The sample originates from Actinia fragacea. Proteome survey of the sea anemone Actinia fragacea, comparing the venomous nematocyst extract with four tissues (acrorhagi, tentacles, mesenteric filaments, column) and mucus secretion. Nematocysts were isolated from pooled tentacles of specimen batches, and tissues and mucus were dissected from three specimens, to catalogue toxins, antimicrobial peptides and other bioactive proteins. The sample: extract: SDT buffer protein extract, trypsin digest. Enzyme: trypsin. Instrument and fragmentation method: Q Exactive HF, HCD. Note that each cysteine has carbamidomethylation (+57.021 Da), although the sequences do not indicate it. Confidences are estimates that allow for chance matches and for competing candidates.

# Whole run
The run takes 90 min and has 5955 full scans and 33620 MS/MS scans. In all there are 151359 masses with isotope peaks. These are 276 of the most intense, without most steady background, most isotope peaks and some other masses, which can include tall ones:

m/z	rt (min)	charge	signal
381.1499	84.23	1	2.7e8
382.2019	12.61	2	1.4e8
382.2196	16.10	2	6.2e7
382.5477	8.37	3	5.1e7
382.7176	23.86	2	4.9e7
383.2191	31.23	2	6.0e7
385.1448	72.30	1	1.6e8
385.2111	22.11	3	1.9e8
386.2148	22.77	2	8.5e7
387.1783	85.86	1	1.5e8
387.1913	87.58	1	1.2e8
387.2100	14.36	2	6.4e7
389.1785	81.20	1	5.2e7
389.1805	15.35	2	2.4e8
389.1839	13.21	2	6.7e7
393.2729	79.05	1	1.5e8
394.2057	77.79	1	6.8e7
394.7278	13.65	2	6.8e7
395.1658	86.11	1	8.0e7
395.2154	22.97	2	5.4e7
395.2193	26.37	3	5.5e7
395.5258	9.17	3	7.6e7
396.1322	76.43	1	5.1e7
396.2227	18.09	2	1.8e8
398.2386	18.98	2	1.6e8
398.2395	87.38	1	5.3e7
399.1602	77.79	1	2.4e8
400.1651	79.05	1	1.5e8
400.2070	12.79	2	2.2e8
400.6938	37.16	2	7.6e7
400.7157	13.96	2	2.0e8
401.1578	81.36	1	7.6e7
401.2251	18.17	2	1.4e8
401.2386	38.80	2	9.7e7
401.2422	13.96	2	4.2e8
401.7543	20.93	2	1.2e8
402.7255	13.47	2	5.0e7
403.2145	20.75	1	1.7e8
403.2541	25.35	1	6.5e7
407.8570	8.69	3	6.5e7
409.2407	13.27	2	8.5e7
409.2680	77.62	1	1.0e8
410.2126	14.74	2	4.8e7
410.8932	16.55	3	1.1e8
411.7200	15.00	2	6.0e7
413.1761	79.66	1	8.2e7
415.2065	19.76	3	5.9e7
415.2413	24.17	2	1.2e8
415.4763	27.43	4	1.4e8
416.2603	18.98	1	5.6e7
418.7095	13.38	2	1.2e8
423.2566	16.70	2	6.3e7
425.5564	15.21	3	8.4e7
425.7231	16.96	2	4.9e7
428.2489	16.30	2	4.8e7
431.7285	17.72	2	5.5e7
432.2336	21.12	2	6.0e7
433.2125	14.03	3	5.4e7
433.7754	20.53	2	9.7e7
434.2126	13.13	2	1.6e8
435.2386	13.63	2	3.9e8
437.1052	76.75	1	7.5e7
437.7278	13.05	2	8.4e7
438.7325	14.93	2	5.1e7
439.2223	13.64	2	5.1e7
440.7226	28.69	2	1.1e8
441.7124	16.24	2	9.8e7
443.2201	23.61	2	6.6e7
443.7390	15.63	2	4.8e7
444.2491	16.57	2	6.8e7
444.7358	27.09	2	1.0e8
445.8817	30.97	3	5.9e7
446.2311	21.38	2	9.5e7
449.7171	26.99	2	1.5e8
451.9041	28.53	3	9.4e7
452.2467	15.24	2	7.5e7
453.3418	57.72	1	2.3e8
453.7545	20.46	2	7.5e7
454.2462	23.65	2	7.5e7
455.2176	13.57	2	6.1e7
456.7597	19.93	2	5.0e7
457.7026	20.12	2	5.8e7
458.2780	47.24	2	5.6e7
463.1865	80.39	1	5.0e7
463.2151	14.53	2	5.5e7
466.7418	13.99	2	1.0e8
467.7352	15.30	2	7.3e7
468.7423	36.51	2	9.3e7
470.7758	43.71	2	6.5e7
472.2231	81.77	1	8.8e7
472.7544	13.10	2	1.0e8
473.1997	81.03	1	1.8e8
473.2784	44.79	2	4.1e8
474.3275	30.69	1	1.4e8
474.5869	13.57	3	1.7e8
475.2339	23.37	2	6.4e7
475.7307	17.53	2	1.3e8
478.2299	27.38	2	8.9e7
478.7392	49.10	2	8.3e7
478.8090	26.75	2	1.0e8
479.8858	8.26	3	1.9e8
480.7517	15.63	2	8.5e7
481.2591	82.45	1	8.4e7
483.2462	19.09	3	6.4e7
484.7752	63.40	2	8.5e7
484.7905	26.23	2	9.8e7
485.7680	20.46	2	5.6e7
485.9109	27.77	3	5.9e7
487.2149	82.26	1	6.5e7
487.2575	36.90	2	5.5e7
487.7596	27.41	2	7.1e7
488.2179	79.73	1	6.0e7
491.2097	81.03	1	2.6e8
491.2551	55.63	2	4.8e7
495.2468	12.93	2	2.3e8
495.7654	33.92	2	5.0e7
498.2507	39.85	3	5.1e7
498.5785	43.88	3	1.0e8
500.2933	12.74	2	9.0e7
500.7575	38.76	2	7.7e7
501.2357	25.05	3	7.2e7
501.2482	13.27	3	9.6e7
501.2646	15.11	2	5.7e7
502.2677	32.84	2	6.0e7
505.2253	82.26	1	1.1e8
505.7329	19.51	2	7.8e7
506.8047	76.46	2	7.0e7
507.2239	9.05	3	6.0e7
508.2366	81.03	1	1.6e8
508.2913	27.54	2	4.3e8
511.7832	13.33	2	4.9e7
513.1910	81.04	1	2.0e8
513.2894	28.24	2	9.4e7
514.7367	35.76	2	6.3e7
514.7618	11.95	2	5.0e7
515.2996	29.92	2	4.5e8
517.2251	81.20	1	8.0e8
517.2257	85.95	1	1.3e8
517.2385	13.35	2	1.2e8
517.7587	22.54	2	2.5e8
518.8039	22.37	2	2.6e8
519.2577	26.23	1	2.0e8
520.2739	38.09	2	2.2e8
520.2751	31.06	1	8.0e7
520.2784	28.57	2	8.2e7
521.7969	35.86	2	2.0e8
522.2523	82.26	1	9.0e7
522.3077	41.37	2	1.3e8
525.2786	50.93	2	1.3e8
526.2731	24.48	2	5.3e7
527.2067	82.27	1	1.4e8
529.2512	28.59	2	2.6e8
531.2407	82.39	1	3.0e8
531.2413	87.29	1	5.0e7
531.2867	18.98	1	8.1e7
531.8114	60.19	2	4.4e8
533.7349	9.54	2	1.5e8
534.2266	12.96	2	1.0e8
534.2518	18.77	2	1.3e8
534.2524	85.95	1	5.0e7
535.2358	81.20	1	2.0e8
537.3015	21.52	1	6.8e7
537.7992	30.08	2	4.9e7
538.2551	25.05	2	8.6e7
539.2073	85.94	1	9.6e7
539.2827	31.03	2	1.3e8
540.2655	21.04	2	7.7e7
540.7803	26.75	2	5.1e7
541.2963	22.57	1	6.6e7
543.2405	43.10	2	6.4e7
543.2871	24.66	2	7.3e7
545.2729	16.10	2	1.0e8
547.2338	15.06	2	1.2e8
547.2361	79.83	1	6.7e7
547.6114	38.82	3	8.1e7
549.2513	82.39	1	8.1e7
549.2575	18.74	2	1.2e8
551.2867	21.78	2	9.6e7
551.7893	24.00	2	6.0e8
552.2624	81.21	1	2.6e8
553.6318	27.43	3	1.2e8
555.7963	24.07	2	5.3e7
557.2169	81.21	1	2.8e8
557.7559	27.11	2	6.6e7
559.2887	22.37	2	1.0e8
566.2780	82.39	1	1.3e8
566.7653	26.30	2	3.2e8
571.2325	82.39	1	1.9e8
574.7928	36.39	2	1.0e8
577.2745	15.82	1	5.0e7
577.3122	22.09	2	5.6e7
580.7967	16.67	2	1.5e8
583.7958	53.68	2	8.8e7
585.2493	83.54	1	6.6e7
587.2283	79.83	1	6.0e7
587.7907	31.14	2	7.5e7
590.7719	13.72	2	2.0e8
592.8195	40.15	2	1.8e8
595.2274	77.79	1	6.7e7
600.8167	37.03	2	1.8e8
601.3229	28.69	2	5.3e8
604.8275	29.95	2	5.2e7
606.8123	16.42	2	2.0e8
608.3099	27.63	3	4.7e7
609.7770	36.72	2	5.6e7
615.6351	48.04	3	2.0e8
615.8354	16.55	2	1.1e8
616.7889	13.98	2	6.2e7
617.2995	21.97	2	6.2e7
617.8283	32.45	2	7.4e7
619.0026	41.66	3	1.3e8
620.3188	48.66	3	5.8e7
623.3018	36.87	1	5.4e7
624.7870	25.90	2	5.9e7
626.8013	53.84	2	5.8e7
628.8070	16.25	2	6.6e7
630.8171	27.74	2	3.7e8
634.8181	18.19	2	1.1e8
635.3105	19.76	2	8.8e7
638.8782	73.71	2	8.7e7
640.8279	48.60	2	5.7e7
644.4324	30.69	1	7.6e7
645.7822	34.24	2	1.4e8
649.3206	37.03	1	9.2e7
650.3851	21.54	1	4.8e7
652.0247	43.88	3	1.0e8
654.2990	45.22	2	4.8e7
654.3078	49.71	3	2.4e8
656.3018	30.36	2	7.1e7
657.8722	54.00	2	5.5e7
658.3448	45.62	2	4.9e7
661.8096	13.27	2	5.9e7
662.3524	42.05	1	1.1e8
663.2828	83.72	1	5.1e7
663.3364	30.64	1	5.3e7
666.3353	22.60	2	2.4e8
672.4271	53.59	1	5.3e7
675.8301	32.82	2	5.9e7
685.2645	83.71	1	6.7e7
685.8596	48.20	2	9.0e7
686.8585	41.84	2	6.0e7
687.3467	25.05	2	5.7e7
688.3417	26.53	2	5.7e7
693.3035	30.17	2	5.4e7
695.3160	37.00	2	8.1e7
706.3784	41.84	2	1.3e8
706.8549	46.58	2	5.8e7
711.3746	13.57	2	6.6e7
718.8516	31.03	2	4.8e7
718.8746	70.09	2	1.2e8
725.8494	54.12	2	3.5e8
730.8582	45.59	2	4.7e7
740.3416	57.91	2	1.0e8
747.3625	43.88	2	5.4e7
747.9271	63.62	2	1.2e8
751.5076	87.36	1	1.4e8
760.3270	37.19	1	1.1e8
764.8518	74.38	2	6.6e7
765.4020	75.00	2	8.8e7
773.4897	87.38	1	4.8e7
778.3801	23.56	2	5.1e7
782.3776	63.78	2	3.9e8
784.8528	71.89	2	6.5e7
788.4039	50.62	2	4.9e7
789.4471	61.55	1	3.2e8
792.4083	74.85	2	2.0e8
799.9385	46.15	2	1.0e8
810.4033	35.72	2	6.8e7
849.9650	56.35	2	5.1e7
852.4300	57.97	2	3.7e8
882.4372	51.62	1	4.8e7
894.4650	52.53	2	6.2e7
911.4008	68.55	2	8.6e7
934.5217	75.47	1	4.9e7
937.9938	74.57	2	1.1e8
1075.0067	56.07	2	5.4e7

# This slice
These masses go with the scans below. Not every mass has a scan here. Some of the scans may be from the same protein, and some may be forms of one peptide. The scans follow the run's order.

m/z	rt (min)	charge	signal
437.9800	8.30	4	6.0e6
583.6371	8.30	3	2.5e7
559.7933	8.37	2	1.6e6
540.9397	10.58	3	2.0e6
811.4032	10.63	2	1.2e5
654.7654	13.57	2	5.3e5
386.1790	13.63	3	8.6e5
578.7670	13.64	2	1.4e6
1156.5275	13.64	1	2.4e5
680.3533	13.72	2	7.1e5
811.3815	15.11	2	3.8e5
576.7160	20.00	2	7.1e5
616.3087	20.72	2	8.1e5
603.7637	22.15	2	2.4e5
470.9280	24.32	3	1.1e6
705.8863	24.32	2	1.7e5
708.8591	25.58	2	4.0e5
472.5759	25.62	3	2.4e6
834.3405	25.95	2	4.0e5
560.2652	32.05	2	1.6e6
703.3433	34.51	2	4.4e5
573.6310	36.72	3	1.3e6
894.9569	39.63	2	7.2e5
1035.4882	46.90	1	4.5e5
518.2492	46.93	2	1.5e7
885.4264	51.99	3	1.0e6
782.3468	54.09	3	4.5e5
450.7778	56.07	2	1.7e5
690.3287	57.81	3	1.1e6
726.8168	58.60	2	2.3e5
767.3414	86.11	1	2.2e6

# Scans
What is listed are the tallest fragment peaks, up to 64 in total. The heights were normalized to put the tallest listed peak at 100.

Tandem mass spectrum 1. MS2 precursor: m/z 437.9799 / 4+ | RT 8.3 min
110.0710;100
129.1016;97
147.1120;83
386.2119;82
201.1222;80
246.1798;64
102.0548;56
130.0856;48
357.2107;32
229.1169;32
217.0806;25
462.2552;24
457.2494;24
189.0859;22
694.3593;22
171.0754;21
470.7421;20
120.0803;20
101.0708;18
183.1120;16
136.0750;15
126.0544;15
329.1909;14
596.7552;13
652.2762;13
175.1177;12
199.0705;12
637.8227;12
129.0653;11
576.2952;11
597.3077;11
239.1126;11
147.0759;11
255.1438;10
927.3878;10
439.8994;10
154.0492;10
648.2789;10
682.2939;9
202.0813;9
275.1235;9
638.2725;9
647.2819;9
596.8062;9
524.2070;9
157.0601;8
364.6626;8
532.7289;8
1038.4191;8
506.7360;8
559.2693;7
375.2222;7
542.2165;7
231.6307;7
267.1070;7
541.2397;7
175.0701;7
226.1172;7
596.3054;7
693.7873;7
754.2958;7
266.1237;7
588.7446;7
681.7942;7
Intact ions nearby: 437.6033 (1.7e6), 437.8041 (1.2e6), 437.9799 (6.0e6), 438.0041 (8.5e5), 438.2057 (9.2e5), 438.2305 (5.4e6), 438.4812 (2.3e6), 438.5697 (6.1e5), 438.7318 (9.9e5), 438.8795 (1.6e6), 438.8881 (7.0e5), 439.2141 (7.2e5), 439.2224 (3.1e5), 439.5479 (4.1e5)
Fragment assignments:
101.0708  Q immonium
102.0548  E immonium
175.1177  y1
255.1438  y2-17
329.1909  y3
386.2119  y4
457.2494  y5
470.7421  b9^2
596.3054  b12^2
596.8062  b12^2 isotope
597.3077  y7-18
637.8227  b13-18^2
694.3593  y8-18
Possible peptides:
1. KSEGQKPQGPPGTAGGPR	90%
Source protein: 40S ribosomal protein S26 (LOC116295635, A0A6P8HSM3, Actinia tenebrosa)

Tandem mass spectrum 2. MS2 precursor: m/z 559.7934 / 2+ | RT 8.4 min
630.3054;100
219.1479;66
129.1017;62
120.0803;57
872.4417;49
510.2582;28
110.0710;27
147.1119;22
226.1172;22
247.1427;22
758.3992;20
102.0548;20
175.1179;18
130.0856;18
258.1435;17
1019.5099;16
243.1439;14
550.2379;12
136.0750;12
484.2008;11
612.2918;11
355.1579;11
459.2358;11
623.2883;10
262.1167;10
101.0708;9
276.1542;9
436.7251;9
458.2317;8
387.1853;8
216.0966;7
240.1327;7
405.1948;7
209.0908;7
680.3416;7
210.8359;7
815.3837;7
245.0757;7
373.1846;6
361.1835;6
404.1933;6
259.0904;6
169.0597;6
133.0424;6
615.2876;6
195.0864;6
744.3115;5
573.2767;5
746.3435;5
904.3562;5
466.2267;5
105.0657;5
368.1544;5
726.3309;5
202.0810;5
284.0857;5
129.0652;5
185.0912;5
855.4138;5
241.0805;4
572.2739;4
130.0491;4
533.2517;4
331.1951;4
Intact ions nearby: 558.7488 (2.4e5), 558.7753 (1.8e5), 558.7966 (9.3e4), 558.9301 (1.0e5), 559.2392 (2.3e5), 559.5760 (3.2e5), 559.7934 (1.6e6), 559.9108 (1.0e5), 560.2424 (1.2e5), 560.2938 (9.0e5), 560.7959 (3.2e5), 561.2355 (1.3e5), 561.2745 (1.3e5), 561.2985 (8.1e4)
Fragment assignments:
101.0708  Q immonium
102.0548  E immonium
120.0803  F immonium
129.1017  y1-18
130.0856  y1-17
147.1119  y1
219.1479  a2
226.1172  int. PQ
241.0805  int. EE-18
243.1439  int. NK
247.1427  b2
258.1435  y2-18
259.0904  int. EE
262.1167  int. FN
276.1542  y2
355.1579  int. PQE
361.1835  b3
387.1853  y3-18
405.1948  y3
436.7251  y7^2
484.2008  int. PQEE
510.2582  y8^2
533.2517  y4
612.2918  y5-18
630.3054  y5
758.3992  y6
855.4138  y7-17
872.4417  y7
1019.5099  y8
Possible peptides:
1. VFNKPQEEK	99%
Source protein: Ubiquitin-ribosomal protein eS31 fusion protein (LOC116302103, A0A6P8IJS6, Actinia tenebrosa)

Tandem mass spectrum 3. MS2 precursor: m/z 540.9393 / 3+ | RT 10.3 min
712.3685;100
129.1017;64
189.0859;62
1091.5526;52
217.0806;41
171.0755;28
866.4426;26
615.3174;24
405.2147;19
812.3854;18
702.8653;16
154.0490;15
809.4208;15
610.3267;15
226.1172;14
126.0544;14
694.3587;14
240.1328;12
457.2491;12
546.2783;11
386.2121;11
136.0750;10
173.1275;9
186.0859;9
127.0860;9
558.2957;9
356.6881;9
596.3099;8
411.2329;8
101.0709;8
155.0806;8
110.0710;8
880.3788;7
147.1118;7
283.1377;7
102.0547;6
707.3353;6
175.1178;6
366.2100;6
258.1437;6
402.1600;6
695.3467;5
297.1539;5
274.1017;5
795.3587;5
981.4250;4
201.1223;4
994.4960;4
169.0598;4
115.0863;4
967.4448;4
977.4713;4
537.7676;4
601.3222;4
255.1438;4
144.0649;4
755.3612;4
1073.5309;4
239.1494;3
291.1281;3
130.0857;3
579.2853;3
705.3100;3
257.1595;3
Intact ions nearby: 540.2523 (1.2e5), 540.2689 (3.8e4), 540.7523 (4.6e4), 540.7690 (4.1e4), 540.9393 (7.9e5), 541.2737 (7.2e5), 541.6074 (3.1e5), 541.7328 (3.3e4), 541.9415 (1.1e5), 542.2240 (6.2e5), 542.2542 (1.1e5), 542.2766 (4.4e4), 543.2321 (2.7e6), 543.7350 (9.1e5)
Against scan 1, the neutral mass is about 128.09 Da lighter. The peaks in common include scan 1's y1, y4 and y5.
Fragment assignments:
101.0709  Q immonium
102.0547  E immonium
127.0860  int. GP-28
155.0806  int. GP
175.1178  y1
186.0859  int. GQ
189.0859  a2
217.0806  b2
226.1172  int. PQ
255.1438  y2-17
257.1595  int. QK
274.1017  b3
283.1377  int. PQG
356.6881  y8^2
386.2121  y4
402.1600  b4
405.2147  y9^2
411.2329  int. GQKP
457.2491  y5
537.7676  y12-17^2
546.2783  y12^2
558.2957  y6
601.3222  y13-18^2
610.3267  y13^2
615.3174  y7
694.3587  y8-18
695.3467  y8-17
702.8653  y15^2
712.3685  y8
755.3612  b7
795.3587  b8-17
809.4208  y9
812.3854  b8
866.4426  y10
977.4713  y11-17
994.4960  y11
1091.5526  y12
Possible peptides:
1. SEGQKPQGPPGTAGGPR	99%
Source protein: 40S ribosomal protein S26 (LOC116295635, A0A6P8HSM3, Actinia tenebrosa)

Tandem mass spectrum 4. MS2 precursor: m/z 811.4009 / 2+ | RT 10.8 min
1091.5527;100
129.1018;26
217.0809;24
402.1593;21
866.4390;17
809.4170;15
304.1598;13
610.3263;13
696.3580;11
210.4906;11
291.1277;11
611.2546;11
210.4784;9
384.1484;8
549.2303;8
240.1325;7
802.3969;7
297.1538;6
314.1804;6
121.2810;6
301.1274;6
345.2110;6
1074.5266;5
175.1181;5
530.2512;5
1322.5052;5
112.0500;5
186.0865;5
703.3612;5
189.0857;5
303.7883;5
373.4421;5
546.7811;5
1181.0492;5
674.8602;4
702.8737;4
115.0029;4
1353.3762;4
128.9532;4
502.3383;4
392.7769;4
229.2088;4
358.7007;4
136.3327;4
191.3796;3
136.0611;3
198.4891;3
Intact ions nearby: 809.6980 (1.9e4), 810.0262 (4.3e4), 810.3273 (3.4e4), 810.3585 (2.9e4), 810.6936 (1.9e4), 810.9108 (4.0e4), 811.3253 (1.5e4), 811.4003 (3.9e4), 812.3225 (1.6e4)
Fragment assignments:
175.1181  y1
186.0865  int. GQ
189.0857  a2
217.0809  b2
314.1804  int. GQK
384.1484  b4-18
402.1593  b4
530.2512  b5
610.3263  y13^2
702.8737  y15^2
802.3969  p-17^2
809.4170  y9
866.4390  y10
1074.5266  y12-17
1091.5527  y12
Possible peptides:
1. SEGQKPQGPPGTAGGPR as its M+1 isotope	85%
2. something unlisted	15%
Source protein: 40S ribosomal protein S26 (LOC116295635, A0A6P8HSM3, Actinia tenebrosa)

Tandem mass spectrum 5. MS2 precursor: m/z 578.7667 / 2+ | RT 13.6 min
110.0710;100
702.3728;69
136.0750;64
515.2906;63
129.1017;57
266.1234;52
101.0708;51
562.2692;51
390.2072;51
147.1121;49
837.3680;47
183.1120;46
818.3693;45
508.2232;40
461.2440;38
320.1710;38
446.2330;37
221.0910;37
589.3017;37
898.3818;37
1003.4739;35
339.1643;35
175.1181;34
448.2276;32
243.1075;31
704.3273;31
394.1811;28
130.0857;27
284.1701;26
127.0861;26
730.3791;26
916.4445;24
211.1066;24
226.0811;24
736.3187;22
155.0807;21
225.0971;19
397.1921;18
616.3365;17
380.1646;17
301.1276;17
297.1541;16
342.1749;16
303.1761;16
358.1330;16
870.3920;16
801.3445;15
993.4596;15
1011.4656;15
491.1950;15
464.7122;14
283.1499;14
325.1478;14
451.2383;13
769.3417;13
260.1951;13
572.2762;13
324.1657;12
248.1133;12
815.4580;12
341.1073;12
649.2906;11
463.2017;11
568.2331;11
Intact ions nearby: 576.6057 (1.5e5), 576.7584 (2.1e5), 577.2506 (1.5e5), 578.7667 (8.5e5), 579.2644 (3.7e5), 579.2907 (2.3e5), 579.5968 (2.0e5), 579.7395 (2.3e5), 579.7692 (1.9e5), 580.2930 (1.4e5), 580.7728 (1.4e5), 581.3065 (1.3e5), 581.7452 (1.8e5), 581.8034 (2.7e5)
Fragment assignments:
110.0710  H immonium
129.1017  y1-18
130.0857  y1-17
136.0750  Y immonium
147.1121  y1
221.0910  b2
284.1701  y2
325.1478  y5^2
649.2906  y5
736.3187  y6
837.3680  y7
993.4596  y9
Possible peptides:
1. YGVTSSYDHK	99%
Source protein: Ataxin-2 homolog isoform X1 (LOC116288778, A0A6P8H899, Actinia tenebrosa)

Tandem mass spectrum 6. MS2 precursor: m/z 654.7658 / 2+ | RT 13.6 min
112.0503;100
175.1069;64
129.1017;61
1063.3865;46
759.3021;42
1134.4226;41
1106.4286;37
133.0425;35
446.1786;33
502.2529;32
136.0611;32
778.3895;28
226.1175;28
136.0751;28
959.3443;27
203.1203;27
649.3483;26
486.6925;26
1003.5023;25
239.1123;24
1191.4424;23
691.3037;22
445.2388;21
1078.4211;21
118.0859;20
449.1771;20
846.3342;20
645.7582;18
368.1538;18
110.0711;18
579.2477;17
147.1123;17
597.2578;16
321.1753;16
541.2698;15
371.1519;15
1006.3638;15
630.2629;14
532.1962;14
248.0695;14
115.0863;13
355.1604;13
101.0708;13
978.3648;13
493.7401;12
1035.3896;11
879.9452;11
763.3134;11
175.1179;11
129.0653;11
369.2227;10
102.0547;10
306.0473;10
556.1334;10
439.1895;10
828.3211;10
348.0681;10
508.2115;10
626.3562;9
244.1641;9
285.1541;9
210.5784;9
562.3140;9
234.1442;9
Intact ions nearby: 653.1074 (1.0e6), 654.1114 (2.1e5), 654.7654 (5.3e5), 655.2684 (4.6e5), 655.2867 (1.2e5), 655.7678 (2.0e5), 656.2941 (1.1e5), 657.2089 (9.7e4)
Fragment assignments:
102.0547  E immonium
118.0859  y1
133.0425  C(cam) immonium
175.1069  y2
285.1541  y4-18
371.1519  b6-18^2
446.1786  b3
532.1962  b9^2
630.2629  b5
645.7582  p-18^2
759.3021  b6
828.3211  b7-18
846.3342  b7
978.3648  a8
1006.3638  b8
1035.3896  a9
1063.3865  b9
1106.4286  a10
1134.4226  b10
1191.4424  b11
Possible peptides:
1. RECPSESCGAGV	99%
Source protein: Ubiquitin-ribosomal protein eS31 fusion protein (LOC116302103, A0A6P8IJS6, Actinia tenebrosa)

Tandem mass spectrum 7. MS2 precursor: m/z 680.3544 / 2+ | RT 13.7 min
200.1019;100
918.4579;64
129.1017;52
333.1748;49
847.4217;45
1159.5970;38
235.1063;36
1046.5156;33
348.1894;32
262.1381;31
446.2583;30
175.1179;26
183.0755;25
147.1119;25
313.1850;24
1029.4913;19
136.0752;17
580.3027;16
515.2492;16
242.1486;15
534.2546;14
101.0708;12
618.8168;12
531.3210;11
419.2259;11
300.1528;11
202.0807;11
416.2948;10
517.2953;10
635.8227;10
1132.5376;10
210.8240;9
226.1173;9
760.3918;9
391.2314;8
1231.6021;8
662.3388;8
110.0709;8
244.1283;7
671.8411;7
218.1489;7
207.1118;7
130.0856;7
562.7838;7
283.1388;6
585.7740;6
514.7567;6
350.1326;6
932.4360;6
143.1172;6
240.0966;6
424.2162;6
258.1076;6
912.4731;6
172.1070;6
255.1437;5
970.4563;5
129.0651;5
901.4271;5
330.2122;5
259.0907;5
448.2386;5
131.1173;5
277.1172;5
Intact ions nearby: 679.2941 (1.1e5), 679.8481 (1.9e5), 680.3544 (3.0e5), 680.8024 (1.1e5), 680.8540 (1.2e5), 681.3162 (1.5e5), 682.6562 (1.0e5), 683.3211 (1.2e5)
Fragment assignments:
101.0708  Q immonium
129.1017  y1-18
130.0856  y1-17
147.1119  y1
218.1489  y2
448.2386  y4
562.7838  b10-18^2
671.8411  p-17^2
912.4731  b8
1132.5376  y10
1231.6021  y11
Possible peptides:
1. KVNEEQAIETAK	75%
2. something unlisted	25%
Source protein: Ubiquitin-conjugating enzyme E2 N (LOC116301426, A0A6P8IHZ7, Actinia tenebrosa), if the peptide is right

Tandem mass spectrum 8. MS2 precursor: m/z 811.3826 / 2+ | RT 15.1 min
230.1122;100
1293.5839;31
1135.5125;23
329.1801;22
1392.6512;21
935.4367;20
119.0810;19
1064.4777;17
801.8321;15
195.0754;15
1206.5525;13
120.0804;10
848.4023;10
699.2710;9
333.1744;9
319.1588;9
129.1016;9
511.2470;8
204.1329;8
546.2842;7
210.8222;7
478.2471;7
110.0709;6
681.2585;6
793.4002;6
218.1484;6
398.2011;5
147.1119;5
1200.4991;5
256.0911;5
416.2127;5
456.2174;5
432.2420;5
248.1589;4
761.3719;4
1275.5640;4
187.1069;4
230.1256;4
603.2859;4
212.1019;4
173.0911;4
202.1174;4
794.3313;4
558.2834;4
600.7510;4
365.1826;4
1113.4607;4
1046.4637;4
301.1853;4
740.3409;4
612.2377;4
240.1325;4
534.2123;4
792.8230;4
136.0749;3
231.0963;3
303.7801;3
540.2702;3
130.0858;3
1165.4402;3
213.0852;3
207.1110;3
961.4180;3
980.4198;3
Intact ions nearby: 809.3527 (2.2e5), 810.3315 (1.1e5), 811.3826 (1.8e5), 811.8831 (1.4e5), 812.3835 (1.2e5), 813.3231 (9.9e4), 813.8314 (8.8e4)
Fragment assignments:
129.1016  y1-18
130.0858  y1-17
147.1119  y1
187.1069  int. VS
202.1174  a2
212.1019  b2-18
213.0852  b2-17
218.1484  y2
230.1122  b2
301.1853  a3
329.1801  b3
333.1744  y3
398.2011  b4-18
416.2127  b4
432.2420  y4
540.2702  b6-18
546.2842  y5
558.2834  b6
761.3719  y7
848.4023  y8
935.4367  y9
1046.4637  y10-18
1064.4777  y10
1135.5125  y11
1206.5525  y12
1275.5640  y13-18
1293.5839  y13
1392.6512  y14
Possible peptides:
1. TQVSAAESSNTNVDAK	99%
Source protein: Ataxin-2 homolog isoform X1 (LOC116288778, A0A6P8H899, Actinia tenebrosa)

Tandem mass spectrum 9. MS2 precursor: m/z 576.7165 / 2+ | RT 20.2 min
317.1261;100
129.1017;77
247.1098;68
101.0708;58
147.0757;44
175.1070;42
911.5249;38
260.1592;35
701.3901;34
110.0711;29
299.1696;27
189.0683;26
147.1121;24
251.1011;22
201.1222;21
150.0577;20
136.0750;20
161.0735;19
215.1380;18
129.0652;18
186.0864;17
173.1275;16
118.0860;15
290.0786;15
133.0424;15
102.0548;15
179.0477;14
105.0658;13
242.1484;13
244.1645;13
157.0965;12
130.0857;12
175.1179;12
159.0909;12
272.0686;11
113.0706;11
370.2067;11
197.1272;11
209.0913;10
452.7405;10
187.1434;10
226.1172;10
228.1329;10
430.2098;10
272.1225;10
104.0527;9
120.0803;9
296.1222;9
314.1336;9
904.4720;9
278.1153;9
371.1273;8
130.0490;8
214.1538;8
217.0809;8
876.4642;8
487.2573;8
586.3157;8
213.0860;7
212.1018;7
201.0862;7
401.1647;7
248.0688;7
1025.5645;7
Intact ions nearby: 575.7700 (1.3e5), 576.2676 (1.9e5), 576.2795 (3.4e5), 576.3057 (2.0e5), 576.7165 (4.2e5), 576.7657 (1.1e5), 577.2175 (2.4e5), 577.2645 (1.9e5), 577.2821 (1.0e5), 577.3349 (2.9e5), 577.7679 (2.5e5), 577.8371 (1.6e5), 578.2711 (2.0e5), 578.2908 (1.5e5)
Against scan 6, the neutral mass is about 156.10 Da lighter. The peaks in common include that scan's y1 and y2. Shifted by that mass: scan 6's b3 to 290.0786 (b2 here).
Fragment assignments:
102.0548  a1
118.0860  y1
133.0424  C(cam) immonium
157.0965  y2-18
175.1070  y2
228.1329  y3-18
272.0686  b2-18
290.0786  b2
Possible peptides:
1. ECPSESCGAGV	60%
2. something unlisted	40%
Source protein: Ubiquitin-ribosomal protein eS31 fusion protein (LOC116302103, A0A6P8IJS6, Actinia tenebrosa), if the peptide is right

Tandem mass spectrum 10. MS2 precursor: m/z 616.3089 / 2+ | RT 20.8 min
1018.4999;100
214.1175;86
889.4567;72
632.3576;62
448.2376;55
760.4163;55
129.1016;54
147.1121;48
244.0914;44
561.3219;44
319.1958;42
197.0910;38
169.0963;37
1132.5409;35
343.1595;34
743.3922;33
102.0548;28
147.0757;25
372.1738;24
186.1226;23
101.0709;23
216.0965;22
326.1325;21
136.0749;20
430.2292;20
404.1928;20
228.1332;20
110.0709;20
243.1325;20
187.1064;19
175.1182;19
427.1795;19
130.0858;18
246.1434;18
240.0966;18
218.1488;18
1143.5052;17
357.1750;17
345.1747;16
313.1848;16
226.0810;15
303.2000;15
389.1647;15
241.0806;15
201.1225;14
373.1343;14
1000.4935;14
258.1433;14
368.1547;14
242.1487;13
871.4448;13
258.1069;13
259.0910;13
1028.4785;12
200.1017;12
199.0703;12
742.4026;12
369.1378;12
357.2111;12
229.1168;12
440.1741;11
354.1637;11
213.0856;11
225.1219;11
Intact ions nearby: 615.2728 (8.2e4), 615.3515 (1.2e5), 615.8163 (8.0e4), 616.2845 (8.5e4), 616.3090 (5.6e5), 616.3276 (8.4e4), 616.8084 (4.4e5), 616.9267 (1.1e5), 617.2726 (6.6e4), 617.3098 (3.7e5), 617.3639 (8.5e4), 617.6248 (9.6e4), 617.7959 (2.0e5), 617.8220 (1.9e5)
Fragment assignments:
101.0709  Q immonium
102.0548  E immonium
129.1016  y1-18
130.0858  y1-17
147.1121  y1
186.1226  a2
197.0910  b2-17
200.1017  int. QA
201.1225  y2-17
214.1175  b2
216.0965  int. NE-28
218.1488  y2
225.1219  int. IE-18
226.0810  int. NE-18
240.0966  int. EQ-18
241.0806  int. EE-18
243.1325  int. IE
244.0914  int. NE
258.1069  int. EQ
259.0910  int. EE
313.1848  int. QAI
319.1958  y3
326.1325  b3-17
343.1595  b3
373.1343  int. NEE
430.2292  y4-18
448.2376  y4
561.3219  y5
632.3576  y6
742.4026  y7-18
743.3922  y7-17
760.4163  y7
871.4448  y8-18
889.4567  y8
1000.4935  y9-18
1018.4999  y9
1132.5409  y10
Possible peptides:
1. VNEEQAIETAK	99%
Source protein: Ubiquitin-conjugating enzyme E2 N (LOC116301426, A0A6P8IHZ7, Actinia tenebrosa)

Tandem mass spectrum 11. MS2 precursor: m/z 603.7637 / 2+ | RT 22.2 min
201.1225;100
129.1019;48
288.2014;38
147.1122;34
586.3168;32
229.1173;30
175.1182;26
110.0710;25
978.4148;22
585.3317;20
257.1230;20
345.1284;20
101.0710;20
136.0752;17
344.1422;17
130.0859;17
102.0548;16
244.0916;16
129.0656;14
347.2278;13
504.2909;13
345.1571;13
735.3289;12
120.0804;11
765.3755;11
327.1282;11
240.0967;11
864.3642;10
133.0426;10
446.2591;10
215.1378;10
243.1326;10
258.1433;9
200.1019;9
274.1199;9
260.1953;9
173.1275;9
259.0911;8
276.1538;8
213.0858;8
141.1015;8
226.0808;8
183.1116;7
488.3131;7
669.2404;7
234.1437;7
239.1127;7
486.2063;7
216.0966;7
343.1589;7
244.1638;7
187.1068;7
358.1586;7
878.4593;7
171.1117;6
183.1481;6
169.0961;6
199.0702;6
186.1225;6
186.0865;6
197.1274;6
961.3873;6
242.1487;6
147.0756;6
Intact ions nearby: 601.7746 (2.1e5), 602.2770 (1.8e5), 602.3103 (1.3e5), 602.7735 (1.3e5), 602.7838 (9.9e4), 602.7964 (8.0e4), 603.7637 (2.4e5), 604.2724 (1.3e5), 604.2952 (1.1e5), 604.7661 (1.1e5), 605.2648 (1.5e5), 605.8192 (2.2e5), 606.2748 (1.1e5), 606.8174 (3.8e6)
Fragment assignments:
102.0548  E immonium
129.1019  y1-18
130.0859  y1-17
133.0426  C(cam) immonium
147.1122  y1
201.1225  a2
229.1173  b2
258.1433  y2-18
276.1538  y2
343.1589  b3
446.2591  y4
735.3289  y6
864.3642  y7
961.3873  y8-17
978.4148  y8
Possible peptides:
1. DINECEGIEK	90%
Source protein: Uncharacterized protein LOC116295652 (LOC116295652, A0A6P8I3K2, Actinia tenebrosa)

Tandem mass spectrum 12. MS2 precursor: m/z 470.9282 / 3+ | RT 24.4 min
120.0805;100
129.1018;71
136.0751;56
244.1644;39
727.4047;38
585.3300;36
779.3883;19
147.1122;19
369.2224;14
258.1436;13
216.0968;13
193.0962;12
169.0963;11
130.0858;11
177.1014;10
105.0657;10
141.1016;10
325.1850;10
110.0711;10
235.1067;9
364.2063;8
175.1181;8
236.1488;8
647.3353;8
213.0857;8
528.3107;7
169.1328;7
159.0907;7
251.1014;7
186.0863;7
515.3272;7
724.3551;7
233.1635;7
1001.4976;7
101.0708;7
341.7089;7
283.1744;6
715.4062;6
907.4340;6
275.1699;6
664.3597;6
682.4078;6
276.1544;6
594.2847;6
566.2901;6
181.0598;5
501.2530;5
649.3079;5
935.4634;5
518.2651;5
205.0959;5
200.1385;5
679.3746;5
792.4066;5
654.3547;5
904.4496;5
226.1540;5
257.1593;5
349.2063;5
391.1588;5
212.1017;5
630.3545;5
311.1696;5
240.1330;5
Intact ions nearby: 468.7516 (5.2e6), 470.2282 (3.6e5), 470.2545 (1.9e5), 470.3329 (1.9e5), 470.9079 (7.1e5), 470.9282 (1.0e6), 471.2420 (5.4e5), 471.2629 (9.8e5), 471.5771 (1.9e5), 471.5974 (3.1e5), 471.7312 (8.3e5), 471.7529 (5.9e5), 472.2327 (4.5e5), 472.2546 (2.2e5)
Fragment assignments:
101.0708  Q immonium
120.0805  F immonium
129.1018  y1-18
130.0858  y1-17
147.1122  y1
212.1017  int. GGP
236.1488  y4^2
257.1593  y2-18
258.1436  y2-17
275.1699  y2
311.1696  int. GGPV
325.1850  int. PVQ
501.2530  y10^2
528.3107  y5
585.3300  y6
679.3746  b7
904.4496  y9
1001.4976  y10
Possible peptides:
1. IKPAPDGFGGPVQK	99%
Source protein: Sushi, von Willebrand factor type A, EGF and pentraxin domain-containing protein 1-like (LOC116291852, A0A6P8HQJ9, Actinia tenebrosa)

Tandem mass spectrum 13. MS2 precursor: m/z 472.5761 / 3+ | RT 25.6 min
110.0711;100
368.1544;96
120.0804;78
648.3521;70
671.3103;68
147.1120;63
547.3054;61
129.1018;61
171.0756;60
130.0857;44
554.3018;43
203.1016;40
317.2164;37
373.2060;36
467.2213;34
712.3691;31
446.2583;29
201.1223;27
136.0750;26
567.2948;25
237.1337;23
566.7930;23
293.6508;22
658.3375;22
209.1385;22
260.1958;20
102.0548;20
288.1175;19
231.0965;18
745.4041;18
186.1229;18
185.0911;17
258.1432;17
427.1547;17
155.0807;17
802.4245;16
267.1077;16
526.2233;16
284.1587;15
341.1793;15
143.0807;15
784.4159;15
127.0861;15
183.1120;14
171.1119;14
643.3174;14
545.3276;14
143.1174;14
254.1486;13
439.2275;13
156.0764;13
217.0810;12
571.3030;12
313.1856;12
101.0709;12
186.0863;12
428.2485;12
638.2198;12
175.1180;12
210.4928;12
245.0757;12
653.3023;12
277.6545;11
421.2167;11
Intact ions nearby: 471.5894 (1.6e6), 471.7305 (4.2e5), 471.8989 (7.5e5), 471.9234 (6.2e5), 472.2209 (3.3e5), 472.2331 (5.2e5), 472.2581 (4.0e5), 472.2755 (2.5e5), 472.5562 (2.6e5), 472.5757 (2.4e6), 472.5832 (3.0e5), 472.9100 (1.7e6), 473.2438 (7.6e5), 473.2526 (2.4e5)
Fragment assignments:
102.0548  E immonium
110.0711  H immonium
120.0804  F immonium
127.0861  int. GP-28
129.1018  y1-18
130.0857  y1-17
143.1174  int. GI-28
147.1120  y1
155.0807  int. GP
171.1119  int. GI
203.1016  a2
209.1385  int. HV-28
231.0965  b2
237.1337  int. HV
260.1958  y2
267.1077  int. EH
288.1175  int. TEG
317.2164  y3
368.1544  b3
373.2060  y7^2
428.2485  y4-18
439.2275  a4
446.2583  y4
467.2213  b4
547.3054  y5
643.3174  a6
648.3521  y6
653.3023  b6-18
671.3103  b6
745.4041  y7
784.4159  y8-18
802.4245  y8
Possible peptides:
1. TEHVFGPTTEGIK	99%
Source protein: Parkin coregulated gene protein homolog (LOC116304252, A0A6P8IRP8, Actinia tenebrosa)

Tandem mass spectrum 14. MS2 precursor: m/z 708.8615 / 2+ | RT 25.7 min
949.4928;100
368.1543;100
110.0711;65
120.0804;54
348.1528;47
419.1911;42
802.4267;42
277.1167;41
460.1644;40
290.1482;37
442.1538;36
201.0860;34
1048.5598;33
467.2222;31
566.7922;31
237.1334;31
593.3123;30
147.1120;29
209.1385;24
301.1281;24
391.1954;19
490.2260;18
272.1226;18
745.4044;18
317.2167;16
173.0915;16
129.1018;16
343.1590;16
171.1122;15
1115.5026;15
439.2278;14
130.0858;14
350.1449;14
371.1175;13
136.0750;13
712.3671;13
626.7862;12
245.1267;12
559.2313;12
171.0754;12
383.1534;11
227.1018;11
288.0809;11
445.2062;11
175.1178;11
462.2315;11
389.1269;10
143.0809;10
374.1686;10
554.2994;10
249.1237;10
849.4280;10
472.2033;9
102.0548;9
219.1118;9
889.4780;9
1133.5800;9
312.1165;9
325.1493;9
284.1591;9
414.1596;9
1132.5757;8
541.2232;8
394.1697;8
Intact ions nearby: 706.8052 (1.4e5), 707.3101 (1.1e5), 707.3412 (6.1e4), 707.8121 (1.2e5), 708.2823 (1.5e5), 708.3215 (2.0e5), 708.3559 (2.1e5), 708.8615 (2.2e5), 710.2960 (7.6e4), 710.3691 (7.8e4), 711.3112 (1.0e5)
Fragment assignments:
102.0548  E immonium
110.0711  H immonium
120.0804  F immonium
129.1018  y1-18
130.0858  y1-17
147.1120  y1
317.2167  y3
350.1449  b3-18
368.1543  b3
439.2278  a4
467.2222  b4
593.3123  y11^2
745.4044  y7
802.4267  y8
949.4928  y9
1048.5598  y10
Possible peptides:
1. TEHVFGPTTEGIK as its M+1 isotope	99%
Source protein: Parkin coregulated gene protein homolog (LOC116304252, A0A6P8IRP8, Actinia tenebrosa)

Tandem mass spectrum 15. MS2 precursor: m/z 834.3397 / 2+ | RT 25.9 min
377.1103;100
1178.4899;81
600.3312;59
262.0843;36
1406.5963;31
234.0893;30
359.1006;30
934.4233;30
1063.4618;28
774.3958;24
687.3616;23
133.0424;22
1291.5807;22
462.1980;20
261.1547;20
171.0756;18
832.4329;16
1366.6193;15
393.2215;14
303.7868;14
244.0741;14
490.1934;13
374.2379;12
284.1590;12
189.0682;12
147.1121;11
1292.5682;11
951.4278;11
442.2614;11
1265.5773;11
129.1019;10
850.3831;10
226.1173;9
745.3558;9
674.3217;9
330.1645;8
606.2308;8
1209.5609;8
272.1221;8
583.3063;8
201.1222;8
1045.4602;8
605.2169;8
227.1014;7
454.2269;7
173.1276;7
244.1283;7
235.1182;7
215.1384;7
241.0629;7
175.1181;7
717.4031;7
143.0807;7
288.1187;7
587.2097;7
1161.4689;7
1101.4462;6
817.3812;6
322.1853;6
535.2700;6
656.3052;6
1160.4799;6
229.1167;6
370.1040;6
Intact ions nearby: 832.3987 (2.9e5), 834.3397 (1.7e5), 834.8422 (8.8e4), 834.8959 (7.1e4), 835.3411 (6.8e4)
Fragment assignments:
129.1019  y1-18
133.0424  a1
147.1121  y1
201.1222  int. DI-28
227.1014  int. PE
229.1167  int. DI
234.0893  a2
244.0741  b2-18
244.1283  y2-17
261.1547  y2
262.0843  b2
272.1221  int. SSP
330.1645  int. TDI
359.1006  b3-18
374.2379  y3
377.1103  b3
454.2269  int. PELN
462.1980  a4
490.1934  b4
583.3063  y5-17
587.2097  b5-18
600.3312  y5
605.2169  b5
687.3616  y6
774.3958  y7
934.4233  y8
1045.4602  y9-18
1063.4618  y9
1160.4799  y10-18
1161.4689  y10-17
1178.4899  y10
1291.5807  y11
1406.5963  y12
Possible peptides:
1. CTDIDECSSPELNK	90%
Source protein: Uncharacterized protein LOC116295652 (LOC116295652, A0A6P8I3K2, Actinia tenebrosa)

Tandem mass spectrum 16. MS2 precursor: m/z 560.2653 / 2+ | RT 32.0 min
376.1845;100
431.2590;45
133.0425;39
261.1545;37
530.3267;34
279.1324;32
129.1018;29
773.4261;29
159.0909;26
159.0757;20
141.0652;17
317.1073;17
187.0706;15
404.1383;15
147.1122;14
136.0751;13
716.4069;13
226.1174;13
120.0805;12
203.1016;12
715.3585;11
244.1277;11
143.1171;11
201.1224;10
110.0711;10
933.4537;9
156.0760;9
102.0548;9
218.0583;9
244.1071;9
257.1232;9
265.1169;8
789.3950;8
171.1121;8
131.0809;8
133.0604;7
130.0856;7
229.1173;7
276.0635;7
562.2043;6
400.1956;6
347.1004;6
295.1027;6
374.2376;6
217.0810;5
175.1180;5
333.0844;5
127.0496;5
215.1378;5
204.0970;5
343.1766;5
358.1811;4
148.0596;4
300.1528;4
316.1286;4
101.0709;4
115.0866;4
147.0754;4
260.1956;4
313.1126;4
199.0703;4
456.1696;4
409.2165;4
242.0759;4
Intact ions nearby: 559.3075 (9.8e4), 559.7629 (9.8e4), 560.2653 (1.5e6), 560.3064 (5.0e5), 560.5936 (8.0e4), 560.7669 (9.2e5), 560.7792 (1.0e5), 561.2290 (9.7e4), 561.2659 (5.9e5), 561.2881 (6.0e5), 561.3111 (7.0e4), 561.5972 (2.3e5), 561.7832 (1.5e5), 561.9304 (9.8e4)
Fragment assignments:
129.1018  y1-18
130.0856  y1-17
133.0425  C(cam) immonium
147.1122  y1
159.0757  a2
159.0909  W immonium
187.0706  b2
244.1277  y2-17
261.1545  y2
333.0844  int. DCG
343.1766  int. GWV
347.1004  b3
374.2376  y3
400.1956  int. GWVG
404.1383  int. CGW
431.2590  y4
530.3267  y5
716.4069  y6
773.4261  y7
933.4537  y8
Possible peptides:
1. ADCGWVGINK	99%
Source protein: Integumentary mucin C.1-like (LOC116298803, A0A6P8IC48, Actinia tenebrosa)

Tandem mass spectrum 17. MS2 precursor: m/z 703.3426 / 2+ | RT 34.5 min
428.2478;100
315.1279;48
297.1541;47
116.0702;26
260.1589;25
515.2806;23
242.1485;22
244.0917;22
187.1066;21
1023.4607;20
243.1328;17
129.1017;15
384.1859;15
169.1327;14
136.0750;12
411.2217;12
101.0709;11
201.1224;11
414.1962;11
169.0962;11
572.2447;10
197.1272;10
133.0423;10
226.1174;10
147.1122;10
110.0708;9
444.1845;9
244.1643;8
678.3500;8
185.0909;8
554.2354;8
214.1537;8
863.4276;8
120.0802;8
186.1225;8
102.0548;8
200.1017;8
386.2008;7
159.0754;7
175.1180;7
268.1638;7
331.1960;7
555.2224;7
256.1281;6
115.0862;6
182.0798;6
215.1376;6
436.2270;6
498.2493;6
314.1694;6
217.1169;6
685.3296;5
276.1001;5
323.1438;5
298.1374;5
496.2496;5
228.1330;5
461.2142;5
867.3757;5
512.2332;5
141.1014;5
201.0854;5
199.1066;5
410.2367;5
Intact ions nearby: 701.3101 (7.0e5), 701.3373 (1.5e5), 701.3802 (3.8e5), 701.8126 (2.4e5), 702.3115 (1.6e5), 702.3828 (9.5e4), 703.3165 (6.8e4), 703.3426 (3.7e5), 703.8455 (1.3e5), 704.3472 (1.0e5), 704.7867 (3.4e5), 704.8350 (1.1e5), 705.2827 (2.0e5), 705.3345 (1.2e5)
Fragment assignments:
101.0709  Q immonium
102.0548  E immonium
110.0708  H immonium
116.0702  y1
133.0423  C(cam) immonium
169.0962  y2-18
187.1066  y2
268.1638  y3-18
323.1438  b3
436.2270  b4
512.2332  b9^2
678.3500  b6
863.4276  b8
1023.4607  b9
Possible peptides:
1. GQHLLEGQCPVAP	90%
Source protein: Trefoil factor 2-like (LOC116305200, A0A6P8IY78, Actinia tenebrosa)

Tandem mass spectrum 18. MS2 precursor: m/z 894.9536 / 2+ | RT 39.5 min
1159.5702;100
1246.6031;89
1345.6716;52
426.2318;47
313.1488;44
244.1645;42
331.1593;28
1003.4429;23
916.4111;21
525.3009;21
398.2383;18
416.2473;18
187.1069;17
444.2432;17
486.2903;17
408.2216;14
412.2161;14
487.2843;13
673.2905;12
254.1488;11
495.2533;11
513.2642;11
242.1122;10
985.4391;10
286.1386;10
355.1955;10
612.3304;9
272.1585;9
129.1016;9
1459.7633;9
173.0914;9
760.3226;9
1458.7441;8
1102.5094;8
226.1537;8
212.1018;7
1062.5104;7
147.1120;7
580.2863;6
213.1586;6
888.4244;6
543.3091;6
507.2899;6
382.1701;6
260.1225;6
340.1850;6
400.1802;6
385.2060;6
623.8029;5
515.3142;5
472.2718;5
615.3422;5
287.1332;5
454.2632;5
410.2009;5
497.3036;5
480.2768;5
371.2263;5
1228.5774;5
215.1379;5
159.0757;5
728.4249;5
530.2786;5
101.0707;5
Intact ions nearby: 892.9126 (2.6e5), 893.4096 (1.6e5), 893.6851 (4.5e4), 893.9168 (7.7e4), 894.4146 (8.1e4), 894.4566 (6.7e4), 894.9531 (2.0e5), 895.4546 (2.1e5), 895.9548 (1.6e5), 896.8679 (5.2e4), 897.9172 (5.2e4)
Fragment assignments:
101.0707  Q immonium
129.1016  y1-18
147.1120  y1
159.0757  int. TG
173.0914  b2
187.1069  int. VS
212.1018  b3-18
213.1586  int. IV
215.1379  int. TI
226.1537  y2-18
242.1122  int. TGT-18
244.1645  y2
254.1488  int. GVP
260.1225  int. TGT
272.1585  int. GTI
313.1488  b4-18
331.1593  b4
371.2263  int. GTIV
416.2473  a5
426.2318  b5-18
444.2432  b5
487.2843  y5
515.3142  a6
525.3009  b6-18
543.3091  b6
580.2863  y11^2
612.3304  b7-18
615.3422  y6
623.8029  y12^2
673.2905  int. PSSCLQ
728.4249  y7
1062.5104  y10
1159.5702  y11
1246.6031  y12
1345.6716  y13
1458.7441  y14
Possible peptides:
1. ATGTIVSPSSCLQSGVPK	90%
Source protein: Sushi, von Willebrand factor type A, EGF and pentraxin domain-containing protein 1-like (LOC116291852, A0A6P8HQJ9, Actinia tenebrosa)

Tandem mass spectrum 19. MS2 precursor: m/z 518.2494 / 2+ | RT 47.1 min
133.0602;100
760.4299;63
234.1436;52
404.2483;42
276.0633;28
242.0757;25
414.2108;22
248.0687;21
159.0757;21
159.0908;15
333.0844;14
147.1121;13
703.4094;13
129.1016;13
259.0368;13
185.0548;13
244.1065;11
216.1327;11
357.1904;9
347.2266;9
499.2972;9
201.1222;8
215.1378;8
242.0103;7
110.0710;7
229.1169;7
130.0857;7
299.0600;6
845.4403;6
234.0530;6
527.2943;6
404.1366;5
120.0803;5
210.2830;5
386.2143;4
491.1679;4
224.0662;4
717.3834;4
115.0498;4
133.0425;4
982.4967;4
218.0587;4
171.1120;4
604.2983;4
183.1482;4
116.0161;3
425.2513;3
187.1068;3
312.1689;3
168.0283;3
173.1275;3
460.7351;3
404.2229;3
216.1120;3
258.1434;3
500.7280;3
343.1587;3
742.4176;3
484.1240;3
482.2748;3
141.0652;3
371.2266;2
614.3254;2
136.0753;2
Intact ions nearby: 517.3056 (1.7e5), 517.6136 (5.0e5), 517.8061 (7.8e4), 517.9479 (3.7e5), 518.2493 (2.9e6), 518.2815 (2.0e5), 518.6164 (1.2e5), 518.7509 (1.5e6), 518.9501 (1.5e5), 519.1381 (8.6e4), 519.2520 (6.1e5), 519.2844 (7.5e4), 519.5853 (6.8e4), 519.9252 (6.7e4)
Fragment assignments:
129.1016  y1-18
130.0857  y1-17
133.0425  C(cam) immonium
147.1121  y1
159.0908  W immonium
171.1120  int. LG
173.1275  int. IS-28
201.1222  int. IS
216.1120  int. GW-28
216.1327  y2-18
218.0587  int. CG
234.1436  y2
244.1065  int. GW
248.0687  a2
258.1434  int. GIS
276.0633  b2
333.0844  b3
347.2266  y3
357.1904  int. GWL
371.2266  int. LGIS
404.1366  int. CGW
404.2483  y4
414.2108  int. GWLG
460.7351  y8^2
703.4094  y6
742.4176  y7-18
760.4299  y7
Possible peptides:
1. DCGWLGISK	99%
Source protein: Integumentary mucin C.1-like (LOC116298803, A0A6P8IC48, Actinia tenebrosa)

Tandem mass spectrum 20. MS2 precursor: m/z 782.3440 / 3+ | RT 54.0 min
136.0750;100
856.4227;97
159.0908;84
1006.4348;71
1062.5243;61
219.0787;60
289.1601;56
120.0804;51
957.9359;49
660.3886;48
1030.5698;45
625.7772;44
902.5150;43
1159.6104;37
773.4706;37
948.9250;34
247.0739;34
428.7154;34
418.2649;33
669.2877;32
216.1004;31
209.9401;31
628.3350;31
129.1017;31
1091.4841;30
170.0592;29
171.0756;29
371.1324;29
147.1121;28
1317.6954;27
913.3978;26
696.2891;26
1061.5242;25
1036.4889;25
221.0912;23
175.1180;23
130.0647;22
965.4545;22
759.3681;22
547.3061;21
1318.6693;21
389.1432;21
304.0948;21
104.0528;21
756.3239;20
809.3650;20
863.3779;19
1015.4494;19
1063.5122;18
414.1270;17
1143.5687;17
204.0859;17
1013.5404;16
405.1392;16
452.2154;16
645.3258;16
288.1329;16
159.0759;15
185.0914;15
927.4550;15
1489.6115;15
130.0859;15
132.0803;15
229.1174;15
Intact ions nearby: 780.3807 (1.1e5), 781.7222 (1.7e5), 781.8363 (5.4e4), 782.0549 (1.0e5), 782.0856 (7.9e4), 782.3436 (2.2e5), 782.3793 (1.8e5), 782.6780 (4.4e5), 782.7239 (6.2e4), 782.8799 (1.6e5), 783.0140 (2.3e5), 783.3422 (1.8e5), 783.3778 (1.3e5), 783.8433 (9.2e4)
Fragment assignments:
104.0528  M immonium
129.1017  y1-18
130.0859  y1-17
147.1121  y1
159.0908  W immonium
288.1329  a2
452.2154  y4
696.2891  y6
809.3650  y7
948.9250  y18-18^2
957.9359  y18^2
965.4545  y9
1006.4348  y19-18^2
1015.4494  y19^2
1036.4889  y10
Possible peptides:
1. WEDPSGEHEEIAGVLEDSSMK	90%
Source protein: Ataxin-2 homolog isoform X1 (LOC116288778, A0A6P8H899, Actinia tenebrosa)

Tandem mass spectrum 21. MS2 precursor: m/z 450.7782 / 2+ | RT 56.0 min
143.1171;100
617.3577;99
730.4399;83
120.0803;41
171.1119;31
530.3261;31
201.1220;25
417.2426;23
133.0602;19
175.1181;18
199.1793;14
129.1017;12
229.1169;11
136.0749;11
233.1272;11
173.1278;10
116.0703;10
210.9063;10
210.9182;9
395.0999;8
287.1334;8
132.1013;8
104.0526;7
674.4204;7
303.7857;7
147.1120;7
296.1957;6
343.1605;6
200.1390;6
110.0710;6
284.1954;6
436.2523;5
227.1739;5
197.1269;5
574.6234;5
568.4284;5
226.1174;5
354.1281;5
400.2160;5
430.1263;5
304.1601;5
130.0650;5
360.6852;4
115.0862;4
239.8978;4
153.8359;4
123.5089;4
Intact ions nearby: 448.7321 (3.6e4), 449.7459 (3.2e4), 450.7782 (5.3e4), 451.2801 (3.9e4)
Fragment assignments:
143.1171  a2
171.1119  b2
173.1278  int. LS-28
175.1181  y1
199.1793  int. IL-28
201.1220  int. LS
227.1739  int. IL
284.1954  b3
287.1334  y2-17
304.1601  y2
400.2160  y3-17
417.2426  y3
530.3261  y4
617.3577  y5
730.4399  y6
Possible peptides:
1. GILSLIER	99%
Source protein: IQ domain-containing protein H-like (LOC116291592, A0A6P8HI74, Actinia tenebrosa)

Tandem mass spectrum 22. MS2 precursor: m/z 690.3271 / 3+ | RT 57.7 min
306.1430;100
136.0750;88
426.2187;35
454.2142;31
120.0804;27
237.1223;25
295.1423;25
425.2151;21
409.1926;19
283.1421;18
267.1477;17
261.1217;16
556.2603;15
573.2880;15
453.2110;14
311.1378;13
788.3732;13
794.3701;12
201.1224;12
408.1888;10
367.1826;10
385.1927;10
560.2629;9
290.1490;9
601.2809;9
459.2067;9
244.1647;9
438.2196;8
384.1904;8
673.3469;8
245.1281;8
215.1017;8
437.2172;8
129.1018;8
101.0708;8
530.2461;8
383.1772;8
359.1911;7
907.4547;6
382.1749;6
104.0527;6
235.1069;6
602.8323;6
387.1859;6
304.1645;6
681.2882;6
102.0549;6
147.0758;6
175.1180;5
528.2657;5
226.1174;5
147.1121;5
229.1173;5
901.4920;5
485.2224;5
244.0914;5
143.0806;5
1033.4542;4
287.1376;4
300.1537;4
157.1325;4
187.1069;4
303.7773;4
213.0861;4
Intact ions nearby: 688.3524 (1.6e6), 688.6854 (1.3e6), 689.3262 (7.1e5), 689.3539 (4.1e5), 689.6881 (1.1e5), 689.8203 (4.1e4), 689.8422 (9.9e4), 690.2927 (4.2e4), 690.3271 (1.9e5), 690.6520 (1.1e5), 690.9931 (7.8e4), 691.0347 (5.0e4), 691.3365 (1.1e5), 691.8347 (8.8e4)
Fragment assignments:
102.0549  E immonium
104.0527  M immonium
129.1018  y1-18
136.0750  Y immonium
147.1121  y1
237.1223  y4^2
244.1647  y2
560.2629  y5
673.3469  y6
681.2882  b5
788.3732  y7
794.3701  b6
907.4547  b7
1033.4542  y9
Possible peptides:
1. KEMYEILENMDLSDNPK	90%
Source protein: Phytanoyl-CoA dioxygenase domain-containing protein 1-like (LOC116292520, A0A6P8HSR2, Actinia tenebrosa)

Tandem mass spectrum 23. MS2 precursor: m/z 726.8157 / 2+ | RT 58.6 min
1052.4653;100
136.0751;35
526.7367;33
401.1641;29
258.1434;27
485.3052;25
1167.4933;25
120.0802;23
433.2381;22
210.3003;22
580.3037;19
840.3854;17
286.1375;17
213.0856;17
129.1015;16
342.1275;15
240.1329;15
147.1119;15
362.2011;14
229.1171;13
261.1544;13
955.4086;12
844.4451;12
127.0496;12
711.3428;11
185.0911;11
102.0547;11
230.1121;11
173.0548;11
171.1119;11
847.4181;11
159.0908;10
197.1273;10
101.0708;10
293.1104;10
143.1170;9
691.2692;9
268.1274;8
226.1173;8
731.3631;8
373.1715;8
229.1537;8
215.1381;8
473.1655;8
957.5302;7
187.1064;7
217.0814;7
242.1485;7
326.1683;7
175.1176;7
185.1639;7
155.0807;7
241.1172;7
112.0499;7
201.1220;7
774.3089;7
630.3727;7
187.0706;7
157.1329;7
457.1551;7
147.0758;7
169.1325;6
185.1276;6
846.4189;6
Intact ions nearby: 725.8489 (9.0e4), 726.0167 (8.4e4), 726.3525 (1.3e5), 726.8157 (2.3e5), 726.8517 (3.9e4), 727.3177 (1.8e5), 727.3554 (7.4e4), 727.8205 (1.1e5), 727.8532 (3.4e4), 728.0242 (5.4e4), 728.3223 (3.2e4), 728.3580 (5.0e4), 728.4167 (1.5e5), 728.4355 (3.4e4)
Fragment assignments:
102.0547  E immonium
120.0802  F immonium
129.1015  y1-18
143.1170  int. GL-28
147.1119  y1
171.1119  int. GL
173.0548  b2
185.0911  int. DP-28
201.1220  int. LD-28
213.0856  int. DP
229.1171  int. LD
258.1434  a3
261.1544  y2
268.1274  b3-18
286.1375  b3
326.1683  int. LDP
342.1275  int. PDE
362.2011  y3
373.1715  a4
401.1641  b4
433.2381  y4
457.1551  int. DPDE
473.1655  int. PDEM
526.7367  y9^2
580.3037  y5
691.2692  int. PDEMFA
711.3428  y6
840.3854  y7
955.4086  y8
1052.4653  y9
1167.4933  y10
Possible peptides:
1. N(deam)GLDPDEMFATNK	98%
Source protein: Ataxin-2 homolog isoform X1 (LOC116288778, A0A6P8H899, Actinia tenebrosa)

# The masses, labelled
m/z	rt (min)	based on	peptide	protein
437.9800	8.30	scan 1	KSEGQKPQGPPGTAGGPR	40S ribosomal protein S26 (A0A6P8HSM3)
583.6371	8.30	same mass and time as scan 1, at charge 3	KSEGQKPQGPPGTAGGPR	40S ribosomal protein S26 (A0A6P8HSM3)
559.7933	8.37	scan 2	VFNKPQEEK	Ubiquitin-ribosomal protein eS31 fusion protein (A0A6P8IJS6)
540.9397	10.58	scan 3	SEGQKPQGPPGTAGGPR	40S ribosomal protein S26 (A0A6P8HSM3)
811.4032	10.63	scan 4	SEGQKPQGPPGTAGGPR as its M+1 isotope	40S ribosomal protein S26 (A0A6P8HSM3)
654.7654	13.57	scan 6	RECPSESCGAGV	Ubiquitin-ribosomal protein eS31 fusion protein (A0A6P8IJS6)
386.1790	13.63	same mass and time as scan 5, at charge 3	YGVTSSYDHK	Ataxin-2 homolog isoform X1 (A0A6P8H899)
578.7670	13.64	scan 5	YGVTSSYDHK	Ataxin-2 homolog isoform X1 (A0A6P8H899)
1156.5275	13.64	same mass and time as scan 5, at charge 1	YGVTSSYDHK	Ataxin-2 homolog isoform X1 (A0A6P8H899)
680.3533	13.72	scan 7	KVNEEQAIETAK (uncertain)	Ubiquitin-conjugating enzyme E2 N (A0A6P8IHZ7), if the peptide is right
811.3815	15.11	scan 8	TQVSAAESSNTNVDAK	Ataxin-2 homolog isoform X1 (A0A6P8H899)
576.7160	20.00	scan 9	ECPSESCGAGV (uncertain)	Ubiquitin-ribosomal protein eS31 fusion protein (A0A6P8IJS6), if the peptide is right
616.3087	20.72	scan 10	VNEEQAIETAK	Ubiquitin-conjugating enzyme E2 N (A0A6P8IHZ7)
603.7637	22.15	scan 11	DINECEGIEK	Uncharacterized protein LOC116295652 (A0A6P8I3K2)
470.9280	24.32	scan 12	IKPAPDGFGGPVQK	Sushi, von Willebrand factor type A, EGF and pentraxin domain-containing protein 1-like (A0A6P8HQJ9)
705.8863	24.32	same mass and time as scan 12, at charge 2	IKPAPDGFGGPVQK	Sushi, von Willebrand factor type A, EGF and pentraxin domain-containing protein 1-like (A0A6P8HQJ9)
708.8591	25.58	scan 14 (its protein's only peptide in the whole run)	TEHVFGPTTEGIK as its M+1 isotope	Parkin coregulated gene protein homolog (A0A6P8IRP8) (rests on one peptide)
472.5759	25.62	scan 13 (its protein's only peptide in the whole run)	TEHVFGPTTEGIK	Parkin coregulated gene protein homolog (A0A6P8IRP8) (rests on one peptide)
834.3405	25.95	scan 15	CTDIDECSSPELNK	Uncharacterized protein LOC116295652 (A0A6P8I3K2)
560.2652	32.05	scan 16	ADCGWVGINK	Integumentary mucin C.1-like (A0A6P8IC48)
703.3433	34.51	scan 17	GQHLLEGQCPVAP	Trefoil factor 2-like (A0A6P8IY78)
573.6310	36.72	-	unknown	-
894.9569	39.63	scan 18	ATGTIVSPSSCLQSGVPK	Sushi, von Willebrand factor type A, EGF and pentraxin domain-containing protein 1-like (A0A6P8HQJ9)
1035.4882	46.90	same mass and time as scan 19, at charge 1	DCGWLGISK	Integumentary mucin C.1-like (A0A6P8IC48)
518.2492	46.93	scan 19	DCGWLGISK	Integumentary mucin C.1-like (A0A6P8IC48)
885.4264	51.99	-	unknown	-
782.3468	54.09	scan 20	WEDPSGEHEEIAGVLEDSSMK	Ataxin-2 homolog isoform X1 (A0A6P8H899)
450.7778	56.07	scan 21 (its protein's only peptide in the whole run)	GILSLIER	IQ domain-containing protein H-like (A0A6P8HI74) (rests on one peptide)
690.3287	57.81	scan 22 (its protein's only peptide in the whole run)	KEMYEILENMDLSDNPK	Phytanoyl-CoA dioxygenase domain-containing protein 1-like (A0A6P8HSR2) (rests on one peptide)
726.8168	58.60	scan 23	N(deam)GLDPDEMFATNK	Ataxin-2 homolog isoform X1 (A0A6P8H899)
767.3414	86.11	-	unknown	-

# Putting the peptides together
- Scans 1, 3 and 4: 2 peptides of 40S ribosomal protein S26 (LOC116295635, A0A6P8HSM3, Actinia tenebrosa). These scans cover residues 104-121 of its 123 residues.
- Scans 2 and 6: 2 peptides of Ubiquitin-ribosomal protein eS31 fusion protein (LOC116302103, A0A6P8IJS6, Actinia tenebrosa). These scans cover residues 119-130 and 149-157 of its 157 residues. Scan 9 may belong here too.
- Scans 5, 8, 20 and 23: 4 peptides of Ataxin-2 homolog isoform X1 (LOC116288778, A0A6P8H899, Actinia tenebrosa). These scans cover residues 161-194, 197-206 and 346-361 of its 730 residues.
- Scans 11 and 15: 2 peptides of Uncharacterized protein LOC116295652 (LOC116295652, A0A6P8I3K2, Actinia tenebrosa). These scans cover residues 269-282 and 1286-1295 of its 2382 residues.
- Scans 12 and 18: 2 peptides of Sushi, von Willebrand factor type A, EGF and pentraxin domain-containing protein 1-like (LOC116291852, A0A6P8HQJ9, Actinia tenebrosa). These scans cover residues 529-546 and 1042-1055 of its 3515 residues.
- Scans 16 and 19: 2 peptides of Integumentary mucin C.1-like (LOC116298803, A0A6P8IC48, Actinia tenebrosa). These scans cover residues 38-46 and 145-154 of its 184 residues.